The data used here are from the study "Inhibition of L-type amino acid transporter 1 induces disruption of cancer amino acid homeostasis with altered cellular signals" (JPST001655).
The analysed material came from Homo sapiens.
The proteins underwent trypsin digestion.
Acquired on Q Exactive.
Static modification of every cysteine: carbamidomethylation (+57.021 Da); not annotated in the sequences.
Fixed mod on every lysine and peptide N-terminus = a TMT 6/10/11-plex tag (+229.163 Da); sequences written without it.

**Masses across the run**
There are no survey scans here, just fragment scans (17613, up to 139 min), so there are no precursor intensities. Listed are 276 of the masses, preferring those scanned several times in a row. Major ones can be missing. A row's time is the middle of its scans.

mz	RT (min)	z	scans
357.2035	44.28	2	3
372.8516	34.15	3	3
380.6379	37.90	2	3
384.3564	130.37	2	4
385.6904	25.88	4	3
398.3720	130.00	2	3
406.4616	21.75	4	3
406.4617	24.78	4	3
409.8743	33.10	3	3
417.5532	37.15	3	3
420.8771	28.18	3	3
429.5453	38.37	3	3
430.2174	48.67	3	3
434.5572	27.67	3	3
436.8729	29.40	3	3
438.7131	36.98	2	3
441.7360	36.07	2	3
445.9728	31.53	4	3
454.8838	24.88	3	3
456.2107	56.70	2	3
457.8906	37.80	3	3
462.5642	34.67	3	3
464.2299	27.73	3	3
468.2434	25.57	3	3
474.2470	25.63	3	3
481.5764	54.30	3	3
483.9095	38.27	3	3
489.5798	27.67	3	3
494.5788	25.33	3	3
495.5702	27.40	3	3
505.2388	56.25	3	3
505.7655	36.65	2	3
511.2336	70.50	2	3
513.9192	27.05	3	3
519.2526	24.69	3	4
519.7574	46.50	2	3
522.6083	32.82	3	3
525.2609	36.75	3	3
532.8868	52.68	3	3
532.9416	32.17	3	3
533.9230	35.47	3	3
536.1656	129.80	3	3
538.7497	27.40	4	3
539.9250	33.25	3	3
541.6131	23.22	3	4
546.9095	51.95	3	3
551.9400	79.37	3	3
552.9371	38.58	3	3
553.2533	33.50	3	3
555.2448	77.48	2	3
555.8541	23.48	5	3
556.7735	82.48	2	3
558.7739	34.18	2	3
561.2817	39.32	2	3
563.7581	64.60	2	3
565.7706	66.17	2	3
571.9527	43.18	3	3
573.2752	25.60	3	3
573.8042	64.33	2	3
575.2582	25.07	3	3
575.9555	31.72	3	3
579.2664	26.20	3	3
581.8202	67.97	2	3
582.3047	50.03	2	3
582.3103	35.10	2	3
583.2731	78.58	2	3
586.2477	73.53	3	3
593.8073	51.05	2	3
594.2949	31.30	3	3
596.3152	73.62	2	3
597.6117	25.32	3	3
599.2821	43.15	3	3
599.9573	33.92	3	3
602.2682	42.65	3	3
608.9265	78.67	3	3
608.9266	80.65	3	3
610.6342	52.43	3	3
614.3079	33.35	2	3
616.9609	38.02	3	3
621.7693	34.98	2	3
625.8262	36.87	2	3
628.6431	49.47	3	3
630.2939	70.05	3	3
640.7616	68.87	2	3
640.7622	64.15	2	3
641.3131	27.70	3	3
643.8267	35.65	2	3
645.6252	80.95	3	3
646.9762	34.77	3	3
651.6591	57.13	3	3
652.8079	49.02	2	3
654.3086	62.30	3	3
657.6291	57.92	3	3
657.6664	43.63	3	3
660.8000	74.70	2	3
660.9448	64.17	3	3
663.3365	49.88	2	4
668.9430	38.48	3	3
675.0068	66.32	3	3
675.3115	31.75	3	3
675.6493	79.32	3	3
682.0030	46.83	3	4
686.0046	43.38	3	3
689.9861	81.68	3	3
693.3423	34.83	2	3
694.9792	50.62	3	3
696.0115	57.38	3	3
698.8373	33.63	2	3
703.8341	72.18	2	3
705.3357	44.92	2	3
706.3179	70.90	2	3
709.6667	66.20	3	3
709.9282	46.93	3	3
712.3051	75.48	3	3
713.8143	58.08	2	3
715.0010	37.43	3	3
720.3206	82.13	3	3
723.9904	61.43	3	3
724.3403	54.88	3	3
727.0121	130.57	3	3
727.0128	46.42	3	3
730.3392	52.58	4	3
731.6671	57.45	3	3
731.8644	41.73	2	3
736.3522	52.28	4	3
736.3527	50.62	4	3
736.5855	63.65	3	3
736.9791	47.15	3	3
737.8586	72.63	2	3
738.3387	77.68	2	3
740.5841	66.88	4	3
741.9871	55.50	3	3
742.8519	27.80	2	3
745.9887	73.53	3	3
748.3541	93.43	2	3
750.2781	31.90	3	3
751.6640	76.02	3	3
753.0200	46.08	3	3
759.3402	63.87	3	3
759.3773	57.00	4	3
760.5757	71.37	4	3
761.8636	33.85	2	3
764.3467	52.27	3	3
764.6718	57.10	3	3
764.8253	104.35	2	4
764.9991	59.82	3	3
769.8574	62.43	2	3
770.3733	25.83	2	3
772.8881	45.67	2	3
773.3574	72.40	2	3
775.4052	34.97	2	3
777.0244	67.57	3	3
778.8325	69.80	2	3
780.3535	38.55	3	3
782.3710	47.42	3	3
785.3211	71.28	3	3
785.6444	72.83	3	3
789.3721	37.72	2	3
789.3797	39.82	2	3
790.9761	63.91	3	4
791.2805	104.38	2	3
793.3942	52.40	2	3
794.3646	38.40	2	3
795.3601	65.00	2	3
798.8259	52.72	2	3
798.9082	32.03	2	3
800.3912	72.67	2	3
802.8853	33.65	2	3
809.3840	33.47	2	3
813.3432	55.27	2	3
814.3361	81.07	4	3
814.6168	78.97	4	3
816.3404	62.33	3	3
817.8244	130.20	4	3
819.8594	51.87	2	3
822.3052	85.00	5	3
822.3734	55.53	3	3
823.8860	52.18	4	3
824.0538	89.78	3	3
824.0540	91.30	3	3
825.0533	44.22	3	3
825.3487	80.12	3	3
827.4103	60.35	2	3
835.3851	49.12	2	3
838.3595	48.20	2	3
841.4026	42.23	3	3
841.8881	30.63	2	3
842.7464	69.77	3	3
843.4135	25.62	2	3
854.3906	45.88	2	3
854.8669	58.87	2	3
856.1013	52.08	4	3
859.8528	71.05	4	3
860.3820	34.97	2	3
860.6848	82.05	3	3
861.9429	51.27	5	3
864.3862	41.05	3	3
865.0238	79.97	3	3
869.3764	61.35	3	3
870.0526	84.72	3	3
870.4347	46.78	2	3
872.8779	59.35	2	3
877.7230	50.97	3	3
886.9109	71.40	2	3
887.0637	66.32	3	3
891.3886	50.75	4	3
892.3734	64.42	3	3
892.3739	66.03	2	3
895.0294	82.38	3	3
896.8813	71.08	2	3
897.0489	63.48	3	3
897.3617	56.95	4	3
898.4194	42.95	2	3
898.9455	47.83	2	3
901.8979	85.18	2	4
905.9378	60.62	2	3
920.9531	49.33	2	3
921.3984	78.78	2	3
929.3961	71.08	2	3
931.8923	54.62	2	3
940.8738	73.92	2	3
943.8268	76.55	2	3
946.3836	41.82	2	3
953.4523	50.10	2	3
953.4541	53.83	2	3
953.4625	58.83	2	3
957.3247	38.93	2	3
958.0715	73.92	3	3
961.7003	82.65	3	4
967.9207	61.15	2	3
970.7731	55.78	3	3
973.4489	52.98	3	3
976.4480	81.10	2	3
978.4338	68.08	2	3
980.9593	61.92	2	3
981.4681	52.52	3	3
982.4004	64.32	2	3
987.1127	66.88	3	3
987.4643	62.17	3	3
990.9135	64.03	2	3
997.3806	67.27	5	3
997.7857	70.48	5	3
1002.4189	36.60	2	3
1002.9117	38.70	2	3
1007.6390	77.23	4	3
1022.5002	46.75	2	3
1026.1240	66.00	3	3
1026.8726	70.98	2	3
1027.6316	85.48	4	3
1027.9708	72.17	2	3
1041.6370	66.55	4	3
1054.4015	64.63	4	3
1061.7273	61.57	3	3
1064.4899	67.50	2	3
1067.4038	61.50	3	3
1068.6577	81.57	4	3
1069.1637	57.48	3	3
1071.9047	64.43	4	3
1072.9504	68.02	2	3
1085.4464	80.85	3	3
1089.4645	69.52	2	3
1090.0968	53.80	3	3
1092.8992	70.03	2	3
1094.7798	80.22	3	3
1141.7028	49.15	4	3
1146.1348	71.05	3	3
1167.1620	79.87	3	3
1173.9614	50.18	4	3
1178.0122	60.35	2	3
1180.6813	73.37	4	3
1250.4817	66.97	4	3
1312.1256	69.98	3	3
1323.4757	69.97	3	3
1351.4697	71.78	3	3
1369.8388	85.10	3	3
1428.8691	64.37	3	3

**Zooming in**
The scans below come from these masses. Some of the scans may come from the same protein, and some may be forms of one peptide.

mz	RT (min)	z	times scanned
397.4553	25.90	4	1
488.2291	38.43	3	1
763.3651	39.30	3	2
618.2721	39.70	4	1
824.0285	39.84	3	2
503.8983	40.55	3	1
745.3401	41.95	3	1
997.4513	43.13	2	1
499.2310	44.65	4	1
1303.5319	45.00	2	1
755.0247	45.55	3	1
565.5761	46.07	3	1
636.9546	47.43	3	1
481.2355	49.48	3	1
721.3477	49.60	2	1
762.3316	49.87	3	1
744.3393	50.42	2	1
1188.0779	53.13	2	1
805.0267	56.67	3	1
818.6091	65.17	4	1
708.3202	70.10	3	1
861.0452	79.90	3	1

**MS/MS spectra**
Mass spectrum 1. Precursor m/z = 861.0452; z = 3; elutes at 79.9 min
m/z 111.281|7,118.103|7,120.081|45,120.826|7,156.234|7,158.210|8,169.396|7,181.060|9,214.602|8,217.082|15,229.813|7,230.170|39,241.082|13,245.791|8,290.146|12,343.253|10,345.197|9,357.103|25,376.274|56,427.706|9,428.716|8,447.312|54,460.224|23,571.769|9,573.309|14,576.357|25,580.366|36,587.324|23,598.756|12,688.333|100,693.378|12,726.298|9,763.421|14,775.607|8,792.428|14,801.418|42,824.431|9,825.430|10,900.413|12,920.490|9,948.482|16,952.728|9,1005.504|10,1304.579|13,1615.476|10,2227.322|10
Fragment ions:
376.274  y1 +K
447.312  y2 +A
576.357  y3 +E
792.428  y5 +SE
345.197  b1 +D
460.224  b2 +D
573.309  b3 +I
688.333  b4 +D
801.418  b5 +L
948.482  b6 +F
1005.504  b7 +G
1304.579  b10-98
920.490  a6
217.082  internal-ES
120.081  imm(F)
230.170  cleaved tag
Putative peptide: DDIDLFGS[+79.9663]DDEEESEEAK
Chance of being right: 99%
From: Elongation factor 1-beta (EEF1B2, P24534)

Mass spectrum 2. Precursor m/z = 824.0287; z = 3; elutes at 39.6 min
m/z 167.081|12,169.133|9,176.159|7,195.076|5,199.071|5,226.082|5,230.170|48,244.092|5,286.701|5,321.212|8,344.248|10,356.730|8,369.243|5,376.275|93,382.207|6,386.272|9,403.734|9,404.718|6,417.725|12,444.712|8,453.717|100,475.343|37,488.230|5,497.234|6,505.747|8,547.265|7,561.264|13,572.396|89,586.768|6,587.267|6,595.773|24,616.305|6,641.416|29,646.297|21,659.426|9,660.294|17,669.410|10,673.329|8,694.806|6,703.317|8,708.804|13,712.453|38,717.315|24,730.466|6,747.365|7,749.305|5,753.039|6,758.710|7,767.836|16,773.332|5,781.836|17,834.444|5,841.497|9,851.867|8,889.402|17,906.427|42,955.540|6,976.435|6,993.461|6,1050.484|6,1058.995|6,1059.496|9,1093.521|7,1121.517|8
Fragment ions:
376.275  y1 +K
475.343  y2 +V
572.396  y3 +P
286.701  y3^2+
386.272  b1 +R
906.427  b6
453.717  b6^2+
993.461  b7 +S
497.234  b7^2+
1121.517  b8 +Q
561.264  b8^2+
641.416  y4-98
321.212  y4-98^2+
712.453  y5-98
356.730  y5-98^2+
841.497  y6-98
955.540  y7-98
616.305  b3-17
673.329  b4-17
889.402  b6-17
444.712  b6-18^2+
976.435  b7-17
488.230  b7-18^2+
595.773  b9-98^2+
660.294  b10-98^2+
717.315  b11-98^2+
781.836  b12-98^2+
1093.521  a8
226.082  internal-EN-18
244.092  internal-EN
230.170  cleaved tag
Putative peptide: RSCGTDSQS[+79.9663]ENEAS[+79.9663]PVK
Chance of being right: 99%
From: AN1-type zinc finger protein 3 (ZFAND3, Q9H8U3)

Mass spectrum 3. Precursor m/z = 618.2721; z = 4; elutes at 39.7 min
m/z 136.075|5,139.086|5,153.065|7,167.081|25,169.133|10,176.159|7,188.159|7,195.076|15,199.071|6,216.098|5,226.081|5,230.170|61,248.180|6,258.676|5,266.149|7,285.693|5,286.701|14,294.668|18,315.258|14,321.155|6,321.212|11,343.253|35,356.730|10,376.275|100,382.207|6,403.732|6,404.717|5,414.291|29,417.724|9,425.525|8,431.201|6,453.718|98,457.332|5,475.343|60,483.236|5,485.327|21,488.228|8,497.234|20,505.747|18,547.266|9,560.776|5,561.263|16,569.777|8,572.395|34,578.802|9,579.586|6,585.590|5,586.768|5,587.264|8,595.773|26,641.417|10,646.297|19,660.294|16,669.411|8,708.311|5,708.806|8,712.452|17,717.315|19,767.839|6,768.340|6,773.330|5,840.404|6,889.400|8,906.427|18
The same neutral mass as scan 2, in a different charge state and at about the same time. Recurring here: scan 2's b6, b6^2+, b7^2+, b8^2+, y1, y2, y3 and y3^2+.
Fragment ions:
376.275  y1 +K
475.343  y2 +V
572.395  y3 +P
286.701  y3^2+
906.427  b6
453.718  b6^2+
497.234  b7^2+ +S
561.263  b8^2+ +Q
457.332  y2-18
641.417  y4-98
321.212  y4-98^2+
712.452  y5-98
356.730  y5-98^2+
889.400  b6-17
488.228  b7-18^2+
595.773  b9-98^2+
660.294  b10-98^2+
717.315  b11-98^2+
216.098  internal-SQ
230.170  cleaved tag
Putative peptide: RSCGTDSQS[+79.9663]ENEAS[+79.9663]PVK
Chance of being right: 95%
From: AN1-type zinc finger protein 3 (ZFAND3, Q9H8U3)

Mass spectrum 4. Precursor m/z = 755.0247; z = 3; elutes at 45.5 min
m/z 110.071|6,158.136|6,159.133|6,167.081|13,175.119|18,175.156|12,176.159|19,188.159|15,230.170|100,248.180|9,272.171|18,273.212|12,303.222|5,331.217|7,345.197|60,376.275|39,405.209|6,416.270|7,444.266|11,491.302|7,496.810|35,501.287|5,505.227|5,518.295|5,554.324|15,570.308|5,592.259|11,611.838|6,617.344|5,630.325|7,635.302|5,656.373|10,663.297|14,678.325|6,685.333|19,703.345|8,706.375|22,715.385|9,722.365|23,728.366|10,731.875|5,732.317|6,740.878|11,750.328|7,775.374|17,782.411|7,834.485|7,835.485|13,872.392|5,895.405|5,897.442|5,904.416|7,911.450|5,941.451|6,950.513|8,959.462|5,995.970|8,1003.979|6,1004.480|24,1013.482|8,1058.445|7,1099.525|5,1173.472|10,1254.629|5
Fragment ions:
376.275  y1 +K
491.302  y2 +D
496.810  y5^2+ +SGK
554.324  y6^2+ +D
611.838  y7^2+ +D
740.878  y9^2+ +EE
345.197  b1 +D
444.266  b2 +V
501.287  b3 +G
731.875  y9-18^2+
570.308  b4-98
685.333  b5-98
1058.445  b8-98
1173.472  b9-98
895.405  b13-98^2+
416.270  a2
722.365  precursor-98^3+
617.344  internal-DSGK
230.170  cleaved tag
Putative peptide: DVGS[+79.9663]DEEDDSGKDK
Chance of being right: 99%
From: Heat shock protein HSP 90-beta (HSP90AB1, P08238) (or a close relative)

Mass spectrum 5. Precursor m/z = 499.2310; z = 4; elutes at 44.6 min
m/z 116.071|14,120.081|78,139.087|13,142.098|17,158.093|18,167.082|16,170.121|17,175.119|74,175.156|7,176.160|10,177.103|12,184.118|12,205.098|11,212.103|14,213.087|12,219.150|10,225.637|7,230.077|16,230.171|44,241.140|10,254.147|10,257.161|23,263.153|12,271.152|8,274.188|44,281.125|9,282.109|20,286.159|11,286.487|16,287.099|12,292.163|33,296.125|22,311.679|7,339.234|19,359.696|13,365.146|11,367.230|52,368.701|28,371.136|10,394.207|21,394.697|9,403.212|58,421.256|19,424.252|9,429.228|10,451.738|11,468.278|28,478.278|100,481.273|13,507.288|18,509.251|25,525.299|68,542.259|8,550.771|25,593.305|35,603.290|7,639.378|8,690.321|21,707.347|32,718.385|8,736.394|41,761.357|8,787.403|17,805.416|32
Fragment ions:
175.119  y1 +R
274.188  y2 +V
421.256  y3 +F
478.278  y4 +G
593.305  y5 +D
707.347  y6 +N
367.230  b1 +H
184.118  b1^2+
468.278  b2 +T
525.299  b3 +G
263.153  b3^2+
311.679  b4^2+ +P
736.394  b5 +N
368.701  b5^2+
158.093  y1-17
257.161  y2-17
690.321  y6-17
761.357  y7-17
225.637  b2-18^2+
507.288  b3-18
254.147  b3-18^2+
718.385  b5-18
359.696  b5-18^2+
805.416  b6-98
403.212  b6-98^2+
451.738  b7-98^2+
509.251  b8-98^2+
339.234  a1
177.103  internal-GF-28
205.098  internal-GF
212.103  internal-PN
213.087  internal-PD
230.077  internal-ND
287.099  internal-NDG
120.081  imm(F)
230.171  cleaved tag
Putative peptide: HTGPNS[+79.9663]PDTANDGFVR
Chance of being right: 99%
From: Heterogeneous nuclear ribonucleoprotein H (HNRNPH1, P31943) (or a close relative)

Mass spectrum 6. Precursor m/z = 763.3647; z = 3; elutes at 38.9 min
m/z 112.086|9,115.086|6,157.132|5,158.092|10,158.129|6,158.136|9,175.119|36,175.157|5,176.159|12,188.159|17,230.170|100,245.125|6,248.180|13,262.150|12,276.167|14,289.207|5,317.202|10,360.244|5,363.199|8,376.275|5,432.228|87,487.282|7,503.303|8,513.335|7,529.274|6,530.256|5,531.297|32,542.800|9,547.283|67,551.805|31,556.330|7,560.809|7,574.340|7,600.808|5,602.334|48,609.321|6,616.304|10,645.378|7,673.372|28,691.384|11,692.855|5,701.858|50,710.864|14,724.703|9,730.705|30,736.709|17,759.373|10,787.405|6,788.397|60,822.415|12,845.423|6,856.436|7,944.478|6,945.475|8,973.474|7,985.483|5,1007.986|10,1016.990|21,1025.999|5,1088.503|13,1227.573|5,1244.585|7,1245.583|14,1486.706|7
Fragment ions:
175.119  y1 +R
262.150  y2 +S
363.199  y3 +T
547.283  y5 +PS
317.202  b1 +S
432.228  b2 +D
531.297  b3 +V
602.334  b4 +A
673.372  b5 +A
788.397  b6 +N[+0.9840]
845.423  b7 +G
973.474  b8 +Q
1088.503  b9 +D
158.092  y1-17
245.125  y2-17
529.274  y5-18
530.256  y5-17
616.304  y6-98
487.282  y7-98^2+
551.805  y8-98^2+
609.321  y9-98^2+
701.858  y11-98^2+
759.373  y12-98^2+
822.415  b12-98^2+
289.207  a1
503.303  a3
574.340  a4
645.378  a5
730.705  precursor-98^3+
112.086  imm(R-17)
230.170  cleaved tag
Putative peptide: SDVAAN[+0.9840]GQDEKS[+79.9663]PSTSR
Chance of being right: 90%
From: Melanoma-associated antigen B6 (MAGEB6, Q8N7X4)

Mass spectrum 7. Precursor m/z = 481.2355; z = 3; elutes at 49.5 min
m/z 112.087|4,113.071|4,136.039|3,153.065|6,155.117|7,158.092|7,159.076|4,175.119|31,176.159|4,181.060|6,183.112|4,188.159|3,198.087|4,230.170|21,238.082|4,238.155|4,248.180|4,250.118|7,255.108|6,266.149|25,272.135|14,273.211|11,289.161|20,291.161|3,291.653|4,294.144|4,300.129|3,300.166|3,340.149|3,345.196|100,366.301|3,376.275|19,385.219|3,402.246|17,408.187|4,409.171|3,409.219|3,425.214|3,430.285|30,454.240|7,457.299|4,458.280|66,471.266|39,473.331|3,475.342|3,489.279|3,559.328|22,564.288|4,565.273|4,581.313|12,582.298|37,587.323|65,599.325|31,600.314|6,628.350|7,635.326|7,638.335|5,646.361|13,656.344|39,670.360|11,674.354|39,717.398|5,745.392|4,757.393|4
Fragment ions:
175.119  y1 +R
289.161  y2 +N
402.246  y3 +L
345.196  b1 +D
458.280  b2 +L
587.323  b3 +E
674.354  b4 +S
745.392  b5 +A
158.092  y1-17
272.135  y2-17
385.219  y3-17
471.266  y4-98
599.325  y5-98
300.166  y5-98^2+
340.149  y5-18^2+
670.360  y6-98
757.393  y7-98
656.344  b4-18
430.285  a2
559.328  a3
646.361  a4
717.398  a5
159.076  internal-SA
112.087  imm(R-17)
230.170  cleaved tag
Putative peptide: DLESAQS[+79.9663]LNR
Chance of being right: 99%
From: Protein jagged-1 (JAG1, P78504)

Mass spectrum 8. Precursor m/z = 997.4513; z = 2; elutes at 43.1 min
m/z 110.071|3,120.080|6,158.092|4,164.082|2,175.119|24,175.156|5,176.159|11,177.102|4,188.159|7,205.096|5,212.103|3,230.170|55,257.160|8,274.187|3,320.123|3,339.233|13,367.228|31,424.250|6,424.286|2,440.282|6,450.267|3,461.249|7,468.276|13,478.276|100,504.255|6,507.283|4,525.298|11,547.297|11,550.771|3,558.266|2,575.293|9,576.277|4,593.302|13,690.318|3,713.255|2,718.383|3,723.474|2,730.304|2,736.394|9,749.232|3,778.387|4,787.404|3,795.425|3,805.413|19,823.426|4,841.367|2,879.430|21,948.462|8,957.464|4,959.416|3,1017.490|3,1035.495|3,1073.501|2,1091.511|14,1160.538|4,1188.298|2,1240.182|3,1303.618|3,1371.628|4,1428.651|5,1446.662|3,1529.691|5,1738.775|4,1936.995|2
The same neutral mass as scan 5, at another charge, but 2 min earlier. Shared peaks include that scan's b1, b2, b3, b5, y1, y2, y4 and y5.
Fragment ions:
175.119  y1 +R
274.187  y2 +V
478.276  y4 +GF
593.302  y5 +D
778.387  y7 +AN
879.430  y8 +T
1091.511  y10 +PD
367.228  b1 +H
468.276  b2 +T
525.298  b3 +G
736.394  b5 +PN
158.092  y1-17
257.160  y2-17
461.249  y4-17
575.293  y5-18
576.277  y5-17
690.318  y6-17
1073.501  y10-18
1160.538  y11-98
1371.628  y13-98
1428.651  y14-98
1529.691  y15-98
450.267  b2-18
507.283  b3-18
718.383  b5-18
805.413  b6-98
1017.490  b8-98
1303.618  b11-98
339.233  a1
440.282  a2
948.462  precursor-98^2+
177.102  internal-GF-28
205.096  internal-GF
212.103  internal-PN
320.123  internal-DGF
110.071  imm(H)
120.080  imm(F)
230.170  cleaved tag
Putative peptide: HTGPNS[+79.9663]PDTANDGFVR
Chance of being right: 99%
From: Heterogeneous nuclear ribonucleoprotein H (HNRNPH1, P31943) (or a close relative)

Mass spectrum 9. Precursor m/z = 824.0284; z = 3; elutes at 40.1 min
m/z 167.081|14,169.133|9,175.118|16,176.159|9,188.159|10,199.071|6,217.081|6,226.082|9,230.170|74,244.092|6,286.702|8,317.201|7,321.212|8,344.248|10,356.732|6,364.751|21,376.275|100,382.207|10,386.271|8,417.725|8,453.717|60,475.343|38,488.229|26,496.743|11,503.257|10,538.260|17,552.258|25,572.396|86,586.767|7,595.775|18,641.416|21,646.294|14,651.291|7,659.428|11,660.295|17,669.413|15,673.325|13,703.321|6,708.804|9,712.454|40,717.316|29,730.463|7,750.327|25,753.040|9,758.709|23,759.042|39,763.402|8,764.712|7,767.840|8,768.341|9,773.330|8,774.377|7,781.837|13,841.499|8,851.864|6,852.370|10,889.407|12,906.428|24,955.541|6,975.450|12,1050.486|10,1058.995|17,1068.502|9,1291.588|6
The same precursor as scan 2. A modification may sit on another residue here, which would move the fragments between the two sites. Shared peaks include that scan's b1, b6, b6^2+, y1, y2, y3 and y3^2+.
Fragment ions:
376.275  y1 +K
475.343  y2 +V
572.396  y3 +P
286.702  y3^2+
386.271  b1 +R
906.428  b6
453.717  b6^2+
641.416  y4-98
321.212  y4-98^2+
712.454  y5-98
356.732  y5-98^2+
841.499  y6-98
955.541  y7-98
673.325  b4-17
774.377  b5-17
889.407  b6-17
975.450  b7-98
488.229  b7-98^2+
552.258  b8-98^2+
595.775  b9-98^2+
660.295  b10-98^2+
717.316  b11-98^2+
781.837  b12-98^2+
199.071  internal-TD-18
217.081  internal-TD
226.082  internal-EN-18
244.092  internal-EN
230.170  cleaved tag
Putative peptide: RSCGTDS[+79.9663]QSENEAS[+79.9663]PVK
Chance of being right: 98%
From: AN1-type zinc finger protein 3 (ZFAND3, Q9H8U3)

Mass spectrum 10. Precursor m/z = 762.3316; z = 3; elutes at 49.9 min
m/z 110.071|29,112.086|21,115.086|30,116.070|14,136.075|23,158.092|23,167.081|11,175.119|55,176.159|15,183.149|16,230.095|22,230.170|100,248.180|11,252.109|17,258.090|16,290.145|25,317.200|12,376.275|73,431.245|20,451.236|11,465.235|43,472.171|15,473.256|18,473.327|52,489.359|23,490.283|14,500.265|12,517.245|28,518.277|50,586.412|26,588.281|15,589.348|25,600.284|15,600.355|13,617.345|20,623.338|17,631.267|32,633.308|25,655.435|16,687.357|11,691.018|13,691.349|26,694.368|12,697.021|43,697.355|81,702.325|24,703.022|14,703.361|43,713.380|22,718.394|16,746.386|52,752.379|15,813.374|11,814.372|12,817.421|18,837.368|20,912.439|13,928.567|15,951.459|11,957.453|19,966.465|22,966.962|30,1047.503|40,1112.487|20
Fragment ions:
175.119  y1 +R
290.145  y2 +D
631.267  y5 +PED
431.245  b3 +GGS
518.277  b4 +S
617.345  b5 +V
746.386  b6 +E
817.421  b7 +A
158.092  y1-17
813.374  y7-98
1112.487  y10-98
500.265  b4-18
490.283  a4
589.348  a5
718.394  a6
112.086  imm(R-17)
230.170  cleaved tag
814.372  y7-98 isotope
Putative peptide: GGSSVEAPCPSDVT[+79.9663]PEDDR selected as M+1
Chance of being right: 90%
From: Uncharacterized protein KIAA1671 (KIAA1671, Q9BY89)

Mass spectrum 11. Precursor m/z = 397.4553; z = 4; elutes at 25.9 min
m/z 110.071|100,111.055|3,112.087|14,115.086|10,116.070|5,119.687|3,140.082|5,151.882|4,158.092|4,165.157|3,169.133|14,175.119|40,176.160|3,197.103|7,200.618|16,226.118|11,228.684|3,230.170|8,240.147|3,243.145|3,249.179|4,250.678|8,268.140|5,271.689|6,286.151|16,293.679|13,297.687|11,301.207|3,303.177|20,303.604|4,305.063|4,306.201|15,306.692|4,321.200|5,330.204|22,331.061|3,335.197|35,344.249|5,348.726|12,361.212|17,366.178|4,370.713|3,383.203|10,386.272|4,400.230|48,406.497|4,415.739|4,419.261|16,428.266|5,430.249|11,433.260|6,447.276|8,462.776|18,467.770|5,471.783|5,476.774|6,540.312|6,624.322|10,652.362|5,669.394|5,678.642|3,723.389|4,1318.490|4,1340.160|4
Fragment ions:
175.119  y1 +R
303.177  y2 +Q
400.230  y3 +P
200.618  y3^2+
624.322  y5 +SH
723.389  y6 +V
301.207  b1 +A
430.249  b2 +E
293.679  b3^2+ +R
158.092  y1-17
286.151  y2-17
383.203  y3-17
669.394  b4-98
335.197  b4-98^2+
433.260  b6-98^2+
476.774  b7-98^2+
226.118  internal-PQ
110.071  imm(H)
112.087  imm(R-17)
230.170  cleaved tag
Putative peptide: AERT[+79.9663]PVSHPQR
Chance of being right: 99%
From: Uncharacterized protein KIAA1671 (KIAA1671, Q9BY89)

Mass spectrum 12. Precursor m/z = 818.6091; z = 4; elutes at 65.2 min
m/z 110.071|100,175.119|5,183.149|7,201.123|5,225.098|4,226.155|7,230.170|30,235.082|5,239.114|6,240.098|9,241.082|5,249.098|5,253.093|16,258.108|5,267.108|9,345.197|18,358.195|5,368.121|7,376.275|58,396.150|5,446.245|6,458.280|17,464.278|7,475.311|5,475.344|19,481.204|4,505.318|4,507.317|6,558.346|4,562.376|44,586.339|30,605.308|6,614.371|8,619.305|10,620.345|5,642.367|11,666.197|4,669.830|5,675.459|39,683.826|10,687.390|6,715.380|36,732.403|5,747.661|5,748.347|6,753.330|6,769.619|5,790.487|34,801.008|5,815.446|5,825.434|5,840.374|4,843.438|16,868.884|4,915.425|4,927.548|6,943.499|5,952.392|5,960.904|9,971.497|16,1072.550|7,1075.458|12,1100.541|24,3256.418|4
Fragment ions:
376.275  y1 +K
475.344  y2 +V
562.376  y3 +S
675.459  y4 +L
790.487  y5 +D
927.548  y6 +H
464.278  y6^2+
345.197  b1 +D
458.280  b2 +L
586.339  b3 +Q
715.380  b4 +E
843.438  b5 +Q
971.497  b6 +Q
1100.541  b7 +E
619.305  b8^2+ +H
683.826  b9^2+ +E
748.347  b10^2+ +E
825.434  b5-18
840.374  b12-98^2+
868.884  b13-98^2+
558.346  a3
687.390  a4
815.446  a5
943.499  a6
1072.550  a7
201.123  internal-LS
225.098  internal-DH-28
239.114  internal-EH-28
240.098  internal-QE-18
249.098  internal-EH-18
253.093  internal-DH
258.108  internal-QE
267.108  internal-EH
368.121  internal-DHD
396.150  internal-EHE
481.204  internal-DLDH
110.071  imm(H)
230.170  cleaved tag
Putative peptide: DLQEQQEHEEDS[+79.9663]GS[+79.9663]DLDHDLSVK
Chance of being right: 99%
From: Protein Shroom2 (SHROOM2, Q13796)

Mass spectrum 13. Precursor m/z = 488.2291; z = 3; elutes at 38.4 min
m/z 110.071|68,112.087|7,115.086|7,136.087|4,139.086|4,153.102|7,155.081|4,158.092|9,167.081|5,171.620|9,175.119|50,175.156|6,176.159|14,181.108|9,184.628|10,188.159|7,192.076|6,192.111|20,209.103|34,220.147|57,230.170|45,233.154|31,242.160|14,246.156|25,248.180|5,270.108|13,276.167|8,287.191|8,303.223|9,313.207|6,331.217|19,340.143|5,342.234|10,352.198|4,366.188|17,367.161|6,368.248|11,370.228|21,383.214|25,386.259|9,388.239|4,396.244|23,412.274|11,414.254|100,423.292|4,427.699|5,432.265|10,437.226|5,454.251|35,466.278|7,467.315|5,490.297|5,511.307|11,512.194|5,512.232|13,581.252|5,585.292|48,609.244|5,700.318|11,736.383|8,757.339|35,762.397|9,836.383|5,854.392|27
Fragment ions:
175.119  y1 +R
246.156  y2 +A
383.214  y3 +H
192.111  y3^2+
454.251  y4 +A
585.292  y5 +M
700.318  y6 +D
757.339  y7 +G
854.392  y8 +P
427.699  y8^2+
331.217  b1 +T
512.232  b2 +T[+79.9663]
158.092  y1-17
366.188  y3-17
437.226  y4-17
836.383  y8-18
414.254  b2-98
511.307  b3-98
303.223  a1
155.081  internal-PG
181.108  internal-AH-28
209.103  internal-AH
270.108  internal-PGD
340.143  internal-MAH
367.161  internal-PPGD
609.244  internal-PGDMAH
110.071  imm(H)
112.087  imm(R-17)
230.170  cleaved tag
Putative peptide: TT[+79.9663]PPGDMAHAR
Chance of being right: 98%
From: Uncharacterized protein KIAA1671 (KIAA1671, Q9BY89)

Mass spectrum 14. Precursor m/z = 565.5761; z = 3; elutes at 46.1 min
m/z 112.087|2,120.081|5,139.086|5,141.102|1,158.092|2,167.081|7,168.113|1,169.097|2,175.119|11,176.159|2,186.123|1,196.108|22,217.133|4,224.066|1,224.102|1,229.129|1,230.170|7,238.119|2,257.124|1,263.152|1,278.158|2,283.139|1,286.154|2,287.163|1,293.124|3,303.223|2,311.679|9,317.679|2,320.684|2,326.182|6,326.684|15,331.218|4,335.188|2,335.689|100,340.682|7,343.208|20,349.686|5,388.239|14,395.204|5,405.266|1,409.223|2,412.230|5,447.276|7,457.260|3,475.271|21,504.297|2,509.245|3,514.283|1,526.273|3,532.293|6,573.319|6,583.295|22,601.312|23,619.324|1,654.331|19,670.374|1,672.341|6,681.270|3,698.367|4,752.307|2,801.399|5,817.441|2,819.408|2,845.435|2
Fragment ions:
175.119  y1 +R
343.208  y3 +PA
681.270  y6 +GNS[+79.9663]
752.307  y7 +A
331.218  b1 +T
388.239  b2 +G
475.271  b3 +S
532.293  b4 +G
158.092  y1-17
229.129  y2-17
326.182  y3-17
412.230  y4-98
526.273  y5-98
583.295  y6-98
654.331  y7-98
801.399  y8-98
457.260  b3-18
514.283  b4-18
601.312  b5-98
698.367  b6-98
845.435  b7-98
303.223  a1
447.276  a3
504.297  a4
141.102  internal-PA-28
169.097  internal-PA
112.087  imm(R-17)
120.081  imm(F)
230.170  cleaved tag
Putative peptide: TGSGS[+79.9663]PFAGNS[+79.9663]PAR
Chance of being right: 99%
From: Zinc finger CCCH domain-containing protein 4 (ZC3H4, Q9UPT8)

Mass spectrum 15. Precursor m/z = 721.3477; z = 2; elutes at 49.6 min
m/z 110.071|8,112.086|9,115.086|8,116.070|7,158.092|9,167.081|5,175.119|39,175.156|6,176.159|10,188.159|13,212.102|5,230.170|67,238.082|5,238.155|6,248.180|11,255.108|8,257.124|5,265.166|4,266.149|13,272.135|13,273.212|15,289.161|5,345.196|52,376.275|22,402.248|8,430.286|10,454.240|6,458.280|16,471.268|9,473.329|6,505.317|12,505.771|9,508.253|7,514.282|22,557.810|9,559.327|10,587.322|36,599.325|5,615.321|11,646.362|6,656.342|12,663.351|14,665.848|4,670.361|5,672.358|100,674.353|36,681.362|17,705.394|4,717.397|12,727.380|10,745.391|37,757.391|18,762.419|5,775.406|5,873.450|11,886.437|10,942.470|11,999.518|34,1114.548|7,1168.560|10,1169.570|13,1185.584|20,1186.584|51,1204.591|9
Same neutral mass as scan 7, at another charge and at about the same time. The peaks in common include that scan's b1, b2, b3, b4, b5, y1, y2 and y3.
Fragment ions:
175.119  y1 +R
289.161  y2 +N
402.248  y3 +L
345.196  b1 +D
458.280  b2 +L
587.322  b3 +E
674.353  b4 +S
745.391  b5 +A
873.450  b6 +Q
158.092  y1-17
272.135  y2-17
471.268  y4-98
599.325  y5-98
670.361  y6-98
757.391  y7-98
886.437  y8-98
999.518  y9-98
656.342  b4-18
727.380  b5-18
942.470  b7-98
430.286  a2
559.327  a3
646.362  a4
717.397  a5
672.358  precursor-98^2+
112.086  imm(R-17)
230.170  cleaved tag
Putative peptide: DLESAQS[+79.9663]LNR
Chance of being right: 99%
From: Protein jagged-1 (JAG1, P78504)

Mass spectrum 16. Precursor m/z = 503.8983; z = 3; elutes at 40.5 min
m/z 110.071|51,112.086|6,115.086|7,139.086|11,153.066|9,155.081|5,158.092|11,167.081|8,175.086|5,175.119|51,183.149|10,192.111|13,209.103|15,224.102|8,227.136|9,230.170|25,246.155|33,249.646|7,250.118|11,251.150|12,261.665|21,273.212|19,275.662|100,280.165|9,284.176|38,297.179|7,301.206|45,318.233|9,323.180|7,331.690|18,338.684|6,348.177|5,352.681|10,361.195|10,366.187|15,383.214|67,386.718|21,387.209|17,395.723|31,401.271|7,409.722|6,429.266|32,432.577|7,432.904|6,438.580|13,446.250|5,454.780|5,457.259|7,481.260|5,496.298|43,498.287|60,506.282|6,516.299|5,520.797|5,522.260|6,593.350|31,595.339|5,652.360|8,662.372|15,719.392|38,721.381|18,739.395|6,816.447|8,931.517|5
Fragment ions:
175.119  y1 +R
246.155  y2 +A
383.214  y3 +H
192.111  y3^2+
496.298  y4 +L
593.350  y5 +P
297.179  y5^2+
301.206  b1 +A
429.266  b2 +Q
158.092  y1-17
366.187  y3-17
662.372  y6-98
331.690  y6-98^2+
719.392  y7-98
816.447  y8-98
498.287  b3-98
595.339  b4-98
652.360  b5-98
273.212  a1
401.271  a2
155.081  internal-PG
209.103  internal-HA
251.150  internal-LH
110.071  imm(H)
112.086  imm(R-17)
230.170  cleaved tag
Putative peptide: AQS[+79.9663]PGS[+79.9663]PLHAR
Chance of being right: 99%
From: Protein Shroom2 (SHROOM2, Q13796)

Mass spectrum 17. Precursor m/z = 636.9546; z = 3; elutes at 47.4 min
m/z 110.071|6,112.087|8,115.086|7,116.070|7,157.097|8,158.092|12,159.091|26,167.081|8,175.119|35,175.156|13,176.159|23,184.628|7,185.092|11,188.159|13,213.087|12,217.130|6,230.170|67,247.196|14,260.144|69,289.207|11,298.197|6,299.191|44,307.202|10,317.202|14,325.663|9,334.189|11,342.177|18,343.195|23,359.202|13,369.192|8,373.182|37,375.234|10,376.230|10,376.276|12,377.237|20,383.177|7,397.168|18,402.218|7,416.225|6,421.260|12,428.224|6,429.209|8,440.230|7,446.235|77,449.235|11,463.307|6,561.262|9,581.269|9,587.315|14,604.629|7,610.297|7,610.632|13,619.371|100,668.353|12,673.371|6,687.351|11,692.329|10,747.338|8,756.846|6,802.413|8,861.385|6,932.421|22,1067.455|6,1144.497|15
Fragment ions:
175.119  y1 +R
359.202  y3 +PS
446.235  y4 +S
561.262  y5 +D
747.338  y6 +W
861.385  y7 +N
932.421  y8 +A
1144.497  y10 +PD
756.846  y13^2+ +PRD
397.168  b1 +S[+79.9663]
325.663  b3^2+ +PR
383.177  b4^2+ +D
158.092  y1-17
342.177  y3-17
428.224  y4-18
429.209  y4-17
334.189  b4-98^2+
440.230  b6-98^2+
581.269  internal-PRDPD
112.087  imm(R-17)
159.091  imm(W)
230.170  cleaved tag
Putative peptide: S[+79.9663]PRDPDANWDSPSR
Chance of being right: 99%
From: AF4/FMR2 family member 4 (AFF4, Q9UHB7)

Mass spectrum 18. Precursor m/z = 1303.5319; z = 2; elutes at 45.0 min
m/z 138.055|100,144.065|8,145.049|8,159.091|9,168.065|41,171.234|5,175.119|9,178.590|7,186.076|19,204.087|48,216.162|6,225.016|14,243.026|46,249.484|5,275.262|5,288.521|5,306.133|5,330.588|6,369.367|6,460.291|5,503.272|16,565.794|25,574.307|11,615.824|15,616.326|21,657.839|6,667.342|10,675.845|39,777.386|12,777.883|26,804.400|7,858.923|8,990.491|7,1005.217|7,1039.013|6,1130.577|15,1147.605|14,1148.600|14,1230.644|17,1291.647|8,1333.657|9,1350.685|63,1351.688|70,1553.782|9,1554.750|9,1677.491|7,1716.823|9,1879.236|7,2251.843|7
Fragment ions: no assignments
Putative peptide: no reliable match

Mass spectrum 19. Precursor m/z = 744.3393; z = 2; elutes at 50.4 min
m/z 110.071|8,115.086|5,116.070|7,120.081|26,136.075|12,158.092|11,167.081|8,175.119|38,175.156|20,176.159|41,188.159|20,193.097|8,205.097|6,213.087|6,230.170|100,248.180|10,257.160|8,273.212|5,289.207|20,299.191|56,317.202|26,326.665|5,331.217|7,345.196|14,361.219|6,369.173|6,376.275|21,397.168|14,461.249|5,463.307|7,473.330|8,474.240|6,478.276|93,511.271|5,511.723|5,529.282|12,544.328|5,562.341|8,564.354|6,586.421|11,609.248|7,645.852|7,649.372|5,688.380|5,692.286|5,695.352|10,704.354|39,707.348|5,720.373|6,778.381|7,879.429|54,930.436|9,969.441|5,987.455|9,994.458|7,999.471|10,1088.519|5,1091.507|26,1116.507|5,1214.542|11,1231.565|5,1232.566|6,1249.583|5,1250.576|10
Relative to scan 8, this peptide measures about 506.22 Da lighter. Shared peaks include scan 8's y1, y4, y7, y8 and y10.
Fragment ions:
175.119  y1 +R
478.276  y4 +GFV
707.348  y6 +ND
778.381  y7 +A
879.429  y8 +T
994.458  y9 +D
1091.507  y10 +P
397.168  b1 +S[+79.9663]
609.248  b3 +PD
158.092  y1-17
257.160  y2-17
461.249  y4-17
511.271  b3-98
692.286  b4-18
969.441  b8-98
1116.507  b9-98
369.173  a1
695.352  precursor-98^2+
120.081  imm(F)
230.170  cleaved tag
Putative peptide: S[+79.9663]PDTANDGFVR
Chance of being right: 99%
From: Heterogeneous nuclear ribonucleoprotein H (HNRNPH1, P31943) (or a close relative)

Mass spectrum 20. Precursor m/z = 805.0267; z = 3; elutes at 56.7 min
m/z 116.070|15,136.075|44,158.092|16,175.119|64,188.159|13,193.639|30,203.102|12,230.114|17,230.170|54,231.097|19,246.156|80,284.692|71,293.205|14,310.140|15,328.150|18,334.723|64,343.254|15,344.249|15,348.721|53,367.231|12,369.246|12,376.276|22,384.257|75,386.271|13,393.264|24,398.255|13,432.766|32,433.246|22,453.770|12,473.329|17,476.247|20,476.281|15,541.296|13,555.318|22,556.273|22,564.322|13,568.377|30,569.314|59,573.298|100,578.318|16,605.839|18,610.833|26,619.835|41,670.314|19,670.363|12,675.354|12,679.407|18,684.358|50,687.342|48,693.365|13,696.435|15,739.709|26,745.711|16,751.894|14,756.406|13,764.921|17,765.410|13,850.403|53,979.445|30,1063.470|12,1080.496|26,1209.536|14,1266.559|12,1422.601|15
Fragment ions:
175.119  y1 +R
246.156  y2 +A
476.247  y4 +TE
573.298  y5 +P
687.342  y6 +N
850.403  y7 +Y
979.445  y8 +E
1080.496  y9 +T
1209.536  y10 +E
1266.559  y11 +G
386.271  b1 +R
193.639  b1^2+
158.092  y1-17
230.114  y4-17^2+
556.273  y5-17
670.314  y6-17
1063.470  y9-17
1422.601  y13-98
568.377  b3-98
284.692  b3-98^2+
696.435  b4-98
348.721  b4-98^2+
398.255  b5-98^2+
203.102  internal-ET-28
231.097  internal-ET
310.140  internal-PTE-18
328.150  internal-PTE
136.075  imm(Y)
230.170  cleaved tag
Putative peptide: RIS[+79.9663]QVSS[+79.9663]GETEYNPTEAR
Chance of being right: 60%
Alternative assignments: RIS[+79.9663]QVS[+79.9663]SGETEYNPTEAR 35%
The site of the modification is ambiguous.
From: Neurobeachin-like protein 2 (NBEAL2, Q6ZNJ1)

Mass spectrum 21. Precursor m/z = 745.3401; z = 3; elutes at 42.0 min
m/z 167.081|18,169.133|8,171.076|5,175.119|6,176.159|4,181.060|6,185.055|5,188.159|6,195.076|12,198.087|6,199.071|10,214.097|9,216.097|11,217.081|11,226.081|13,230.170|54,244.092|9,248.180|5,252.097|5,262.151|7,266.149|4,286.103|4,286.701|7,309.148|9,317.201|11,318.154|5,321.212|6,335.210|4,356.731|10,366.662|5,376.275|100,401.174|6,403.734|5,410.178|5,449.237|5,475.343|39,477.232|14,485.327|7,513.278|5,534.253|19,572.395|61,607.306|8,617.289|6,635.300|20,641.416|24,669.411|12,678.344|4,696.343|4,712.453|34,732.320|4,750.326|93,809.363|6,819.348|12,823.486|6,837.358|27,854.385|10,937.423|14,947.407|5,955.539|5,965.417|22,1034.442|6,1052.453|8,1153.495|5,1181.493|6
Relative to scan 3, this peptide measures about 236.06 Da lighter. The peaks in common include that scan's y1, y2, y3 and y3^2+.
Fragment ions:
376.275  y1 +K
475.343  y2 +V
572.395  y3 +P
286.701  y3^2+
317.201  b1 +S
477.232  b2 +C
534.253  b3 +G
635.300  b4 +T
750.326  b5 +D
837.358  b6 +S
965.417  b7 +Q
1052.453  b8 +S
1181.493  b9 +E
641.416  y4-98
321.212  y4-98^2+
712.453  y5-98
356.731  y5-98^2+
955.539  y7-98
617.289  b4-18
732.320  b5-18
819.348  b6-18
947.407  b7-18
1034.442  b8-18
449.237  a2
607.306  a4
809.363  a6
937.423  a7
1153.495  a9
198.087  internal-SQ-18
199.071  internal-TD-18
216.097  internal-SQ
217.081  internal-TD
226.081  internal-EN-18
244.092  internal-EN
230.170  cleaved tag
Putative peptide: SCGTDSQSENEAS[+79.9663]PVK
Chance of being right: 99%
From: AN1-type zinc finger protein 3 (ZFAND3, Q9H8U3)

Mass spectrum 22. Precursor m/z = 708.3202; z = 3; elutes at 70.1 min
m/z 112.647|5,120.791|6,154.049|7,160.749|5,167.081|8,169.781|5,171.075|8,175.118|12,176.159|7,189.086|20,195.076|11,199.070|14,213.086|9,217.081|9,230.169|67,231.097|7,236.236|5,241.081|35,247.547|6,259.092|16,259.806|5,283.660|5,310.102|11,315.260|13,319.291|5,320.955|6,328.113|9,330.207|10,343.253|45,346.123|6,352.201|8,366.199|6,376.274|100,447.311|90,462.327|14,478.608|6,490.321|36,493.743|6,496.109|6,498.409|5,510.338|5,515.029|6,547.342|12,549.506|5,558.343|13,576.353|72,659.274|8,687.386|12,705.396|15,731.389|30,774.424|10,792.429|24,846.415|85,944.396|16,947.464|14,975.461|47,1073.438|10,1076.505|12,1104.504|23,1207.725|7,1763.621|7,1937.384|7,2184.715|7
Relative to scan 1, this peptide measures about 458.17 Da lighter. Shared peaks include scan 1's y1, y2, y3 and y5. Shifted by that mass: that scan's b7 to 547.342 (b3 here).
Fragment ions:
376.274  y1 +K
447.311  y2 +A
576.353  y3 +E
705.396  y4 +E
792.429  y5 +S
343.253  b1 +L
490.321  b2 +F
547.342  b3 +G
944.396  b6 +S[+79.9663]DD
1073.438  b7 +E
558.343  y3-18
687.386  y4-18
774.424  y5-18
731.389  b5-98
846.415  b6-98
975.461  b7-98
1104.504  b8-98
315.260  a1
462.327  a2
189.086  internal-ES-28
199.070  internal-ES-18
217.081  internal-ES
231.097  internal-EE-28
241.081  internal-EE-18
259.092  internal-EE
328.113  internal-EES-18
346.123  internal-EES
230.169  cleaved tag
Putative peptide: LFGS[+79.9663]DDEEESEEAK
Chance of being right: 99%
From: Elongation factor 1-beta (EEF1B2, P24534)

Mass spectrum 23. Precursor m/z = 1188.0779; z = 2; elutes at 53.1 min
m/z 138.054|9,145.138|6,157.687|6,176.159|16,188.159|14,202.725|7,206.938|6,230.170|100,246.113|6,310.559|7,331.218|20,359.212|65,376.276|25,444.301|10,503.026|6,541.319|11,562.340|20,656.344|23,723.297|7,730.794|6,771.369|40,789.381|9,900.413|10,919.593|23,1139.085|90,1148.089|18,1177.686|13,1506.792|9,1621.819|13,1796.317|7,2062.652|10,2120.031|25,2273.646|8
Fragment ions:
376.276  y1 +K
562.340  y3 +GE
919.593  y4 +K
1177.686  y6 +EE
1506.792  y9 +EAE
1621.819  y10 +D
359.212  b1 +E
541.319  b3-98
656.344  b4-98
771.369  b5-98
900.413  b6-98
331.218  a1
444.301  a2
1139.085  precursor-98^2+
230.170  cleaved tag
Putative peptide: EIS[+79.9663]DDEAEEEKGEK
Chance of being right: 99%
From: Heat shock protein HSP 90-beta (HSP90AB1, P08238) (or a close relative)

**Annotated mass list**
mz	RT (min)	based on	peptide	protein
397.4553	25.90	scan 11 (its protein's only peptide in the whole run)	AERT[+79.9663]PVSHPQR	KIAA1671 (rests on one peptide)
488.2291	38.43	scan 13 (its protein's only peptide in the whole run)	TT[+79.9663]PPGDMAHAR	KIAA1671 (rests on one peptide)
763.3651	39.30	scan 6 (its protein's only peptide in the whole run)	SDVAAN[+0.9840]GQDEKS[+79.9663]PSTSR	MAGEB6 (rests on one peptide)
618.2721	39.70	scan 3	RSCGTDSQS[+79.9663]ENEAS[+79.9663]PVK	ZFAND3
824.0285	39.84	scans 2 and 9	RSCGTDSQS[+79.9663]ENEAS[+79.9663]PVK	ZFAND3
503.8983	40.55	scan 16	AQS[+79.9663]PGS[+79.9663]PLHAR	SHROOM2
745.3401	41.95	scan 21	SCGTDSQSENEAS[+79.9663]PVK	ZFAND3
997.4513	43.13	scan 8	HTGPNS[+79.9663]PDTANDGFVR	HNRNPH1 (or a close relative)
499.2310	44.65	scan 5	HTGPNS[+79.9663]PDTANDGFVR	HNRNPH1 (or a close relative)
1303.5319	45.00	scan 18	unassigned	-
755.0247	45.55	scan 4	DVGS[+79.9663]DEEDDSGKDK	HSP90AB1 (or a close relative)
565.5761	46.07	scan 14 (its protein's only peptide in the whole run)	TGSGS[+79.9663]PFAGNS[+79.9663]PAR	ZC3H4 (rests on one peptide)
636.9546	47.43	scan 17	S[+79.9663]PRDPDANWDSPSR	AFF4
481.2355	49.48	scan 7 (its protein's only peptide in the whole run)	DLESAQS[+79.9663]LNR	JAG1 (rests on one peptide)
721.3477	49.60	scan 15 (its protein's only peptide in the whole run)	DLESAQS[+79.9663]LNR	JAG1 (rests on one peptide)
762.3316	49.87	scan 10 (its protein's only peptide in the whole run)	GGSSVEAPCPSDVT[+79.9663]PEDDR selected as M+1	KIAA1671 (rests on one peptide)
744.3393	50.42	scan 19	S[+79.9663]PDTANDGFVR	HNRNPH1 (or a close relative)
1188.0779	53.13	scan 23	EIS[+79.9663]DDEAEEEKGEK	HSP90AB1 (or a close relative)
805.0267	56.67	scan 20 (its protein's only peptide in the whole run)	RIS[+79.9663]QVSS[+79.9663]GETEYNPTEAR (site uncertain)	NBEAL2 (rests on one peptide)
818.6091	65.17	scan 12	DLQEQQEHEEDS[+79.9663]GS[+79.9663]DLDHDLSVK	SHROOM2
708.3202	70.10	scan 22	LFGS[+79.9663]DDEEESEEAK	EEF1B2
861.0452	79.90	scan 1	DDIDLFGS[+79.9663]DDEEESEEAK	EEF1B2

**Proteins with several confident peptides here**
- Scans 1 and 22: 2 peptides of Elongation factor 1-beta (EEF1B2, P24534). These scans cover residues 99-116 of its 225 residues.
- Scans 2, 3, 9 and 21: 2 peptides of AN1-type zinc finger protein 3 (ZFAND3, Q9H8U3). These scans cover residues 116-132 of its 227 residues.
- Scans 4 and 23: 2 peptides of Heat shock protein HSP 90-beta (HSP90AB1, P08238). These scans cover residues 224-237 and 252-265 of its 724 residues. Each could also come from a close relative.
- Scans 5, 8 and 19: 2 peptides of Heterogeneous nuclear ribonucleoprotein H (HNRNPH1, P31943). These scans cover residues 99-114 of its 449 residues. Each could also come from a close relative.
- Scans 10, 11 and 13: 3 peptides of Uncharacterized protein KIAA1671 (KIAA1671, Q9BY89). These scans cover residues 587-605, 634-644 and 1710-1720 of its 1806 residues.
- Scans 12 and 16: 2 peptides of Protein Shroom2 (SHROOM2, Q13796). These scans cover residues 1034-1044 and 1414-1436 of its 1616 residues.